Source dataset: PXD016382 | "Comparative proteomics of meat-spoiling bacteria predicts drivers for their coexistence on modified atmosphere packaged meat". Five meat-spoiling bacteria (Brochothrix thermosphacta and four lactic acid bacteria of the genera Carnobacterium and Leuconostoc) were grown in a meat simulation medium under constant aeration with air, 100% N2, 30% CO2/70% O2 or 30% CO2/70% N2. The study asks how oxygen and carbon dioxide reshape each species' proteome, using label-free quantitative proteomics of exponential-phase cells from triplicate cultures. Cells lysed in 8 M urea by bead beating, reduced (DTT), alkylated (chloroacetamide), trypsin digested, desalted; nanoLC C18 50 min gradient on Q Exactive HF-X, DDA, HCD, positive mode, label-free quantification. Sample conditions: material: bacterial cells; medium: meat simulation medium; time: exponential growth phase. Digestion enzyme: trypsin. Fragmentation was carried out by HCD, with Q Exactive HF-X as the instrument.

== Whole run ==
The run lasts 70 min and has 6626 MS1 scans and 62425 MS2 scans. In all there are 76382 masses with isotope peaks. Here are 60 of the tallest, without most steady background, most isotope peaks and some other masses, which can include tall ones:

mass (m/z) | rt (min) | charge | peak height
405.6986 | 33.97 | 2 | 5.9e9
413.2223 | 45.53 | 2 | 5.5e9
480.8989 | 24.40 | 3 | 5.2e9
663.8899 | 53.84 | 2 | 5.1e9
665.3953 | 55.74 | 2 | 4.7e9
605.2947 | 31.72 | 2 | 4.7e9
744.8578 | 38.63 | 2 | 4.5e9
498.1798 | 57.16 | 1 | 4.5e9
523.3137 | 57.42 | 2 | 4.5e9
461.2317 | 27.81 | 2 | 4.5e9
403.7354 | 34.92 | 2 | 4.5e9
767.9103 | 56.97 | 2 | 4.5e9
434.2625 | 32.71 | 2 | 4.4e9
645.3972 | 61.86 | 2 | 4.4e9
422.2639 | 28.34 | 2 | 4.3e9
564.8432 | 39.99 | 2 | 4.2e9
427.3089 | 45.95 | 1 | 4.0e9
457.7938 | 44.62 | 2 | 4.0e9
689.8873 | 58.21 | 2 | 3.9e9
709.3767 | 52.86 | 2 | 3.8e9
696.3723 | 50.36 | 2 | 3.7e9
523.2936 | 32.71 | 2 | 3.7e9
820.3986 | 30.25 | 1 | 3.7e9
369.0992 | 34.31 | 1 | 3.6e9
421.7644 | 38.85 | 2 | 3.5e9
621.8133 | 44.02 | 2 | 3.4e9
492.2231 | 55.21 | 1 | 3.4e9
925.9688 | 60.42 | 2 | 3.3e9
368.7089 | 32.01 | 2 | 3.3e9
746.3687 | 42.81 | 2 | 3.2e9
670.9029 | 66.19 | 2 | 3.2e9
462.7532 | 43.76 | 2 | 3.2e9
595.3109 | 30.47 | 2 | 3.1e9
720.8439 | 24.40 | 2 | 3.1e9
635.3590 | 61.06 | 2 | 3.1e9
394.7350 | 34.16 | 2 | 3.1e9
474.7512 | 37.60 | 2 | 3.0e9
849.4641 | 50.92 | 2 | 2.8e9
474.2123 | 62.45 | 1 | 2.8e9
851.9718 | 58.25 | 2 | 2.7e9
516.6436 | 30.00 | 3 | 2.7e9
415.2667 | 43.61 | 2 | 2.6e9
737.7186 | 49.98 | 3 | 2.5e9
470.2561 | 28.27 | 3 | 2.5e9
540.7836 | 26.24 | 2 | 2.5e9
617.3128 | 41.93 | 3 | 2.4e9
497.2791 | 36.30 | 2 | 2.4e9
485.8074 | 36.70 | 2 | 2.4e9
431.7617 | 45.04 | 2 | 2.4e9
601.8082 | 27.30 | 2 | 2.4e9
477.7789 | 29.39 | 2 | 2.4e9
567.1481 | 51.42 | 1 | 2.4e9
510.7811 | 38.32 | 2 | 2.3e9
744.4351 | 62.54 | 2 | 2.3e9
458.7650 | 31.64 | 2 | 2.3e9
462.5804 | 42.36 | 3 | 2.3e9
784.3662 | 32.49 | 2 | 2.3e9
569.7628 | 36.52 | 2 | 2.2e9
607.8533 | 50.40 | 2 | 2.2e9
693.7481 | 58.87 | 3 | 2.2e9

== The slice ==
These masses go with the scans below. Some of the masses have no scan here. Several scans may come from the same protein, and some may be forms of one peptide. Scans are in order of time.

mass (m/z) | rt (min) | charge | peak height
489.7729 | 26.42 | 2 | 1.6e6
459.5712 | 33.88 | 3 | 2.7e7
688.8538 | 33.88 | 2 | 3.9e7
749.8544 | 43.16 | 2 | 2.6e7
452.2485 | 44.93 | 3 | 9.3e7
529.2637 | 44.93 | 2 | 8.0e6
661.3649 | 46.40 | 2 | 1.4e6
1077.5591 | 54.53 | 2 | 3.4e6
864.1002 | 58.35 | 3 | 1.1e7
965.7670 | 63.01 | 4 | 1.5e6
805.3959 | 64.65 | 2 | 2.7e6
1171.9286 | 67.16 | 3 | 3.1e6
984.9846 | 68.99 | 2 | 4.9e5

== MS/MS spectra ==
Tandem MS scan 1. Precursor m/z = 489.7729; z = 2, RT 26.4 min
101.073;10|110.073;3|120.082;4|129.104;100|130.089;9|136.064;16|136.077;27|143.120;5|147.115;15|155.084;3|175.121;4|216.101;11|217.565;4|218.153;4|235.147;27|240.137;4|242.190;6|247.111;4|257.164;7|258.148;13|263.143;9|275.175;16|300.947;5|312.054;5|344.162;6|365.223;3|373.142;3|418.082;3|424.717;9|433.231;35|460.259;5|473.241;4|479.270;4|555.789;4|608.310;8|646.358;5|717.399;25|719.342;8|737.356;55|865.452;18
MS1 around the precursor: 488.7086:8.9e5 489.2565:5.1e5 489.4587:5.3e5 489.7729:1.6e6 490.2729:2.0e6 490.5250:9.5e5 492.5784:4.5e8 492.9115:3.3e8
Annotation: y1 +K (147.12) | y2 +A (218.15) | y3 +F (365.22) | y4 +N (479.27) | y4++ (240.14) | y5 +E (608.31) | y6 +E (737.36) | y7 +K (865.45) | y7++ (433.23) | b2 +IK (242.19) | y1-H2O (129.10) | y1-NH3 (130.09) | y6-H2O (719.34) | y7-NH3++ (424.72) | internal EEN (373.14) | immonium F (120.08)
Leading candidate: IKEENFAK, probability 99%

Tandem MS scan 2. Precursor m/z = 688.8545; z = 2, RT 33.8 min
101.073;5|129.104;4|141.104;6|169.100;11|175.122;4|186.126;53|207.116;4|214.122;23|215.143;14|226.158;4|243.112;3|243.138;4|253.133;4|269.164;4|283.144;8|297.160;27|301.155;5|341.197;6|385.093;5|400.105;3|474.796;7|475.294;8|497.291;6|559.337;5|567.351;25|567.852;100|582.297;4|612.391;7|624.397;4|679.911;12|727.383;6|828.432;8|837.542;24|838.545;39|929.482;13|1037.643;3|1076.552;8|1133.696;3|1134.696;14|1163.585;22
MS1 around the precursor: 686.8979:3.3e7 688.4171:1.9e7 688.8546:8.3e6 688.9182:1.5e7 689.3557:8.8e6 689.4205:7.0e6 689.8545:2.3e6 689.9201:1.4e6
Annotation: y3 +GHK (341.20) | y5 +GV (497.29) | y7 +TE (727.38) | y8 +T (828.43) | y9 +T (929.48) | y10 +F (1076.55) | y11 +S (1163.59) | y11++ (582.30) | b2 +NV (214.12) | b3 +S (301.16) | y1-H2O (129.10) | b3-H2O (283.14) | a2 (186.13)
Leading candidate: NVSFTTTEGVGHK, probability 99%

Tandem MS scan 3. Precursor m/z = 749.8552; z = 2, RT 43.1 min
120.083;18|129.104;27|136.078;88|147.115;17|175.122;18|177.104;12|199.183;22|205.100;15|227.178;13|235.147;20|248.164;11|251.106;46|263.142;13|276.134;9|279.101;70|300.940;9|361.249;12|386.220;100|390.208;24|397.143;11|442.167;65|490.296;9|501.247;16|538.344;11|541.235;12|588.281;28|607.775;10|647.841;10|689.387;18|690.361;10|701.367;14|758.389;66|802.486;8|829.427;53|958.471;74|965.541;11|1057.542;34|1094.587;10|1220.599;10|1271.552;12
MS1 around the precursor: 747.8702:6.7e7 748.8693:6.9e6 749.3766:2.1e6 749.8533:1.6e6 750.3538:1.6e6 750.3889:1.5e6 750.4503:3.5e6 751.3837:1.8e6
Annotation: y1 +R (175.12) | y3 +PN (386.22) | y4 +D (501.25) | y5 +S (588.28) | y6 +L (701.37) | y7 +G (758.39) | y8 +A (829.43) | y9 +E (958.47) | y10 +V (1057.54) | y11 +Y (1220.60) | b2 +DY (279.10) | b3 +Y (442.17) | b4 +V (541.24) | a2 (251.11) | internal YV-CO (235.15) | internal YV (263.14) | immonium Y (136.08)
Leading candidate: DYYVEAGLSDPNR, probability 99%

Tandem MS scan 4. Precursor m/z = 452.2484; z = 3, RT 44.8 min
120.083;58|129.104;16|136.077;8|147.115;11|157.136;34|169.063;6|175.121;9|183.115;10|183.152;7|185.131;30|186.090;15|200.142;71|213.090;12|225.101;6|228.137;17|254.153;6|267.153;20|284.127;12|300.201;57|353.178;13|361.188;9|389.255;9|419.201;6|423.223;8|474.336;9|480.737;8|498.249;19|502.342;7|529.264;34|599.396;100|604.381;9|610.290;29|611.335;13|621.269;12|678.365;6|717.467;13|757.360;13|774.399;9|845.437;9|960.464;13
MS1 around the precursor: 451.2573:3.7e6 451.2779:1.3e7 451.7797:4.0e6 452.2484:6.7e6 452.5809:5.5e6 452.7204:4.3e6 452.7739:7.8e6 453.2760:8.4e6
Annotation: y1 +R (175.12) | y3 +GE (361.19) | y4 +H (498.25) | y5 +L (611.34) | y6 +Y (774.40) | y7 +A (845.44) | y7++ (423.22) | y8 +D (960.46) | y8++ (480.74) | y9++ +P (529.26) | y9+++ (353.18) | b2 +AL (185.13) | a2 (157.14) | internal PDA (284.13) | immonium Y (136.08)
Leading candidate: ALLPDAYLHGER, probability 99%

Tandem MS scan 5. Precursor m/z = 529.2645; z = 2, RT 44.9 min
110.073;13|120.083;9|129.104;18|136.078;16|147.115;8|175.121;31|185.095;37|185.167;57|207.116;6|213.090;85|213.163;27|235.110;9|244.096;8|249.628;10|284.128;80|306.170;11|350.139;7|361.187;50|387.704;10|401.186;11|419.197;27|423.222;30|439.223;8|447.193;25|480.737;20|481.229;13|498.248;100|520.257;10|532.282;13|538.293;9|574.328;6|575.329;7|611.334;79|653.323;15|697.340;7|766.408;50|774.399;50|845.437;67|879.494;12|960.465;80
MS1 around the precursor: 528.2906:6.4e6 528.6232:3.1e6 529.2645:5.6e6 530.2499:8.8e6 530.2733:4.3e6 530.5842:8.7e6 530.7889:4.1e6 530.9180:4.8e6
Against scan 4, this peptide measures about 297.21 Da lighter. The two peak together, so the shorter may have broken off the longer in the ion source. Shared peaks include scan 4's y3, y4, y5, y6, y7, y7++, y8 and y8++.
Annotation: y1 +R (175.12) | y3 +GE (361.19) | y4 +H (498.25) | y4++ (249.63) | y5 +L (611.33) | y5++ (306.17) | y6 +Y (774.40) | y6++ (387.70) | y7 +A (845.44) | y7++ (423.22) | y8 +D (960.47) | y8++ (480.74) | b2 +PD (213.09) | b3 +A (284.13) | b4 +Y (447.19) | b6 +LH (697.34) | a2 (185.10) | a4 (419.20) | p-H2O++ (520.26) | internal AY-CO (207.12) | internal AY (235.11) | internal DAY (350.14) | immonium H (110.07) | immonium Y (136.08)
Leading candidate: PDAYLHGER, probability 99%

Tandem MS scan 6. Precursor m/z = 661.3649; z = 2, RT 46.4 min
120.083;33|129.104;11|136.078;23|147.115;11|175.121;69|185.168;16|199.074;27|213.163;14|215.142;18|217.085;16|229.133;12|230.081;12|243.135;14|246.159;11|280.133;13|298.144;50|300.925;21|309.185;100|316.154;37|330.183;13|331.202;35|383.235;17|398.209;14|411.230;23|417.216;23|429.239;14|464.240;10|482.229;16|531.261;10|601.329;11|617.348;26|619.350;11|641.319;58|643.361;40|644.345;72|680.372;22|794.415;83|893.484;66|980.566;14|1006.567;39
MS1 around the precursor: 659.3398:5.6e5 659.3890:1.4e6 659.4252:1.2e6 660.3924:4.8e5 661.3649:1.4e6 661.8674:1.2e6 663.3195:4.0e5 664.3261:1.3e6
Annotation: y1 +K (147.12) | y6 (680.37) | y7 +N (794.42) | y8 +V (893.48) | y9 +L (1006.57) | b2 +ES (217.09) | b3 +V (316.15) | b4 +L (429.24) | y1-H2O (129.10) | b2-H2O (199.07) | b3-H2O (298.14) | b4-H2O (411.23) | immonium Y (136.08)
Leading candidate: ESVLVNGYELAK, probability 99%

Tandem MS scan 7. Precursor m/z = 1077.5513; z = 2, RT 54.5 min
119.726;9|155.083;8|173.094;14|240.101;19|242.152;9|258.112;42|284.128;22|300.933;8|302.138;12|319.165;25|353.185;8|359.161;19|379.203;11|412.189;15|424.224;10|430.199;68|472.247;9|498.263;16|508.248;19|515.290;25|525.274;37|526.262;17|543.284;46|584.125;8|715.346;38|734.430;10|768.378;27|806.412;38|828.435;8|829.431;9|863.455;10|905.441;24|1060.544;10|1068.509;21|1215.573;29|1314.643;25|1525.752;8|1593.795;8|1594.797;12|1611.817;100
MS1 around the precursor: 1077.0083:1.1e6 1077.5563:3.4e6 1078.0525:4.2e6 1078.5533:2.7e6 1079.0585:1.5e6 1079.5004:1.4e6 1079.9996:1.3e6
Annotation: y3 +NYK (424.22) | y4 +T (525.27) | y6 +GW (768.38) | y7 +H (905.44) | y8 +Y (1068.51) | y9 +F (1215.57) | y10 +V (1314.64) | y13 +PTV (1611.82) | y13++ (806.41) | b2 +AT (173.09) | b3 +E (302.14) | b4 +Q (430.20) | b5 +L (543.28) | y4-NH3 (508.25) | y13-H2O (1593.80) | y13-NH3 (1594.80) | b2-H2O (155.08) | b3-H2O (284.13) | b4-H2O (412.19) | b5-NH3 (526.26) | a5 (515.29) | internal EQ-H2O (240.10) | internal QL (242.15) | internal EQ (258.11) | internal TEQ (359.16) | internal TEQL (472.25)
Leading candidate: ATEQLPTVVFYHGWTNYK, probability 99%

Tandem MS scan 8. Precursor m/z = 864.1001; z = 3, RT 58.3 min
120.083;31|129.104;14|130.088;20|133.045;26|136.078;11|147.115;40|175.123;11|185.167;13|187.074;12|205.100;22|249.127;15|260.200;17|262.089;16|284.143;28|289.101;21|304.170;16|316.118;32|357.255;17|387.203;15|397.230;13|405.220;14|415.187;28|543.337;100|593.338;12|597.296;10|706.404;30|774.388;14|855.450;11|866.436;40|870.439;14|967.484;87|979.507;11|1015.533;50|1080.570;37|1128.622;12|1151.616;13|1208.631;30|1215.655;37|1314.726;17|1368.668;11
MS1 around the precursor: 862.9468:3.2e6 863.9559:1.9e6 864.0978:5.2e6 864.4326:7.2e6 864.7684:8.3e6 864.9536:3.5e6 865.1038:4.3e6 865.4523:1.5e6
Annotation: y1 +K (147.12) | y2 +I (260.20) | y4 +PW (543.34) | y5 +Y (706.40) | y6 +C[Carbamidomethyl] (866.44) | y7 +T (967.48) | y8 +L (1080.57) | y9 +A (1151.62) | y10 +G (1208.63) | y11 +C[Carbamidomethyl] (1368.67) | b2 +FG (205.10) | b3 +V (304.17) | b4 +T (405.22) | y1-H2O (129.10) | y1-NH3 (130.09) | internal TC[Carbamidomethyl] (262.09) | internal PW (284.14) | internal C[Carbamidomethyl]GA (289.10) | internal PWI (397.23) | immonium F (120.08) | immonium C(cam) (133.05) | immonium Y (136.08)
Leading candidate: FGVTGLSMGGITTC[Carbamidomethyl]GALTC[Carbamidomethyl]YPWIK, probability 99%

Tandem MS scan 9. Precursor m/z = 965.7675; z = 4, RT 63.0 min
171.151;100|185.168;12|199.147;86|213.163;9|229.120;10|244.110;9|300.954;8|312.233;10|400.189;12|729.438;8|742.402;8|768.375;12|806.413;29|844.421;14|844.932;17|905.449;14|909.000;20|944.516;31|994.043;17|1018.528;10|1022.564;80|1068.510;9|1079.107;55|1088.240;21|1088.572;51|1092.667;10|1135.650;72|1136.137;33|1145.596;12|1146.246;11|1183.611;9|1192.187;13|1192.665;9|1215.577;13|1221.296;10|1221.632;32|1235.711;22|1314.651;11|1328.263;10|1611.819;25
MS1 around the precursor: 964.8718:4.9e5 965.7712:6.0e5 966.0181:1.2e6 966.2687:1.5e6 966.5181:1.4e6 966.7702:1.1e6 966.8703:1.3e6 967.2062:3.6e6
Relative to scan 7, the neutral mass is about 1705.95 Da heavier. Recurring here: scan 7's y6, y7, y8, y9, y10, y13 and y13++.
Annotation: y6 (768.38) | y7 +H (905.45) | y8 +Y (1068.51) | y9 +F (1215.58) | y10 +V (1314.65) | y13 +PTV (1611.82) | y13++ (806.41) | y28+++ (1088.24) | y31+++ +DGN (1183.61) | y32+++ +I (1221.30) | b2 +VV (199.15) | b3 +I (312.23) | a2 (171.15) | internal IDGN (400.19) | y28+++ isotope (1088.57) | y32+++ isotope (1221.63)
Leading candidate: VVIDGNPLLEVVSQDKATEQLPTVVFYHGWTNYK, probability 90%

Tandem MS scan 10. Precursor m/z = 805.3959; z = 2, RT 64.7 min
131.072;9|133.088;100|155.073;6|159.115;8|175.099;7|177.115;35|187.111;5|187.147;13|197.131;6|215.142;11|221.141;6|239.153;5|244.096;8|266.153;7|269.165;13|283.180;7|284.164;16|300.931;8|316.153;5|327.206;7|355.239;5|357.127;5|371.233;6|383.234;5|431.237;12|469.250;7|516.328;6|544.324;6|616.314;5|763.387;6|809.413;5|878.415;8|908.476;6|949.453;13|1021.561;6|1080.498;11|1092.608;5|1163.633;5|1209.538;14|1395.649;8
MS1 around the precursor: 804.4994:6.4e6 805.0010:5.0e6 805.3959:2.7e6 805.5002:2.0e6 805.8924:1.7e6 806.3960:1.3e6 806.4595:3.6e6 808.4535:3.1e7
Annotation: y2 +HI (269.17) | y4 +AE (469.25) | y5 +F (616.31) | y6 +F (763.39) | y7 +D (878.42) | y8 +A (949.45) | y9 +M (1080.50) | y10 +E (1209.54) | y12 +SV (1395.65) | b2 +LT (215.14) | b2-H2O (197.13) | b3-H2O (284.16) | b4-H2O (383.23) | a2 (187.15) | internal SVE (316.15)
Leading candidate: LTSVEMADFFAEHI, probability 99%

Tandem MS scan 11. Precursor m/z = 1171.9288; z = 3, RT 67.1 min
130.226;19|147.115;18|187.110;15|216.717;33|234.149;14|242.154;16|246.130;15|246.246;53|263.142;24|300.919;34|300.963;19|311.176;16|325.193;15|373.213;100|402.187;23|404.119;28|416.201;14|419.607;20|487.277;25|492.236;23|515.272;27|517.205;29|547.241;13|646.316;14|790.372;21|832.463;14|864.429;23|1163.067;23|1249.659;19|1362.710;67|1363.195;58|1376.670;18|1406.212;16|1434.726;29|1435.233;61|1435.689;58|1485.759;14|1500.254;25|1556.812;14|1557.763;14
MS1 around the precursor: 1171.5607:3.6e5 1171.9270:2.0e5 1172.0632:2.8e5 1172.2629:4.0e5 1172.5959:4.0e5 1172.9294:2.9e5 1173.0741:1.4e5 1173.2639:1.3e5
Annotation: y1 +K (147.12) | y3 +PE (373.21) | y3++ (187.11) | y22++ (1249.66) | y24++ +PE (1362.71) | y25++ +S (1406.21) | y26++ +G (1434.73) | y27++ +M (1500.25) | y28++ +L (1556.81) | b3 +AAV (242.15) | b4 +C[Carbamidomethyl] (402.19) | b5 +L (515.27) | b6 +M (646.32) | b8 +GS (790.37) | a5 (487.28) | y26++ isotope (1435.23)
Leading candidate: AAVC[Carbamidomethyl]LMGSPEPIQFSHWLLSSSWAEGLSVPEK, probability 90%

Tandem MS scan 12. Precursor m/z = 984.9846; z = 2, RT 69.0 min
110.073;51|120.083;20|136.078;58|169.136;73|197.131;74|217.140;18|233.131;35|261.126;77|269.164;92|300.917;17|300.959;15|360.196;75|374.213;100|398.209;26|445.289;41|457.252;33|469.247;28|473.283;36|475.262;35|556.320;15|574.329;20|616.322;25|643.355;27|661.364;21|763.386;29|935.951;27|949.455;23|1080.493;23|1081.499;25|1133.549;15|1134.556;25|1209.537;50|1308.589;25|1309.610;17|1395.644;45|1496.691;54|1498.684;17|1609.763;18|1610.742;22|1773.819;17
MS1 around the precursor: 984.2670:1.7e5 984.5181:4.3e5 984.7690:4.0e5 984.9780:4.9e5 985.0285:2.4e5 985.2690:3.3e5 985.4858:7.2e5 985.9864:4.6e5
Relative to scan 10, the neutral mass is about 359.18 Da heavier. Shared peaks include scan 10's y2, y4, y5, y6, y8, y9, y10 and y12. Shifted by that mass: scan 10's b2 to 574.33 (b5 here).
Annotation: y2 +HI (269.16) | y3 +E (398.21) | y4 +A (469.25) | y5 +F (616.32) | y6 +F (763.39) | y8 +AD (949.46) | y9 +M (1080.49) | y10 +E (1209.54) | y12 +SV (1395.64) | y13 +T (1496.69) | y14 +L (1609.76) | b2 +VP (197.13) | b3 +Y (360.20) | b4 +L (473.28) | b5 +T (574.33) | b6 +S (661.36) | b5-H2O (556.32) | b6-H2O (643.36) | a2 (169.14) | a4 (445.29) | internal PY-CO (233.13) | internal PY (261.13) | internal PYL (374.21) | internal PYLT (475.26) | immonium H (110.07) | immonium F (120.08) | immonium Y (136.08) | y9 isotope (1081.50)
Leading candidate: VPYLTSVEMADFFAEHI, probability 99%

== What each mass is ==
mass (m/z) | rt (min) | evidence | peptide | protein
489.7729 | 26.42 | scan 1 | IKEENFAK | Prolyl oligopeptidase family serine peptidase (A0AAW9K6V8)
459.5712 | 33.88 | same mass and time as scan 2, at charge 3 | NVSFTTTEGVGHK | Prolyl oligopeptidase family serine peptidase (A0AAW9K6V8)
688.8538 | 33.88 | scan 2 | NVSFTTTEGVGHK | Prolyl oligopeptidase family serine peptidase (A0AAW9K6V8)
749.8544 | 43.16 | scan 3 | DYYVEAGLSDPNR | Prolyl oligopeptidase family serine peptidase (A0AAW9K6V8)
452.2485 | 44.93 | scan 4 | ALLPDAYLHGER | Prolyl oligopeptidase family serine peptidase (A0AAW9K6V8)
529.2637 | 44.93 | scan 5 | PDAYLHGER | Prolyl oligopeptidase family serine peptidase (A0AAW9K6V8)
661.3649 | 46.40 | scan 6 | ESVLVNGYELAK | Prolyl oligopeptidase family serine peptidase (A0AAW9K6V8)
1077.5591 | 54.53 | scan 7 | ATEQLPTVVFYHGWTNYK | Prolyl oligopeptidase family serine peptidase (A0AAW9K6V8)
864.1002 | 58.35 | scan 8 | FGVTGLSMGGITTC[Carbamidomethyl]GALTC[Carbamidomethyl]YPWIK | Prolyl oligopeptidase family serine peptidase (A0AAW9K6V8)
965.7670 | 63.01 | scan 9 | VVIDGNPLLEVVSQDKATEQLPTVVFYHGWTNYK | Prolyl oligopeptidase family serine peptidase (A0AAW9K6V8)
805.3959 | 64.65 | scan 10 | LTSVEMADFFAEHI | Prolyl oligopeptidase family serine peptidase (A0AAW9K6V8)
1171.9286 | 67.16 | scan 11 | AAVC[Carbamidomethyl]LMGSPEPIQFSHWLLSSSWAEGLSVPEK | Prolyl oligopeptidase family serine peptidase (A0AAW9K6V8)
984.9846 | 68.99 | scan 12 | VPYLTSVEMADFFAEHI | Prolyl oligopeptidase family serine peptidase (A0AAW9K6V8)

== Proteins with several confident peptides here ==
- Scans 1, 2, 3, 4, 5, 6, 7, 8, 9, 10, 11 and 12: 12 peptides of Prolyl oligopeptidase family serine peptidase (RAK27_17360, A0AAW9K6V8). These scans cover residues 7-52, 57-68, 97-165 and 213-250 of its 250 residues.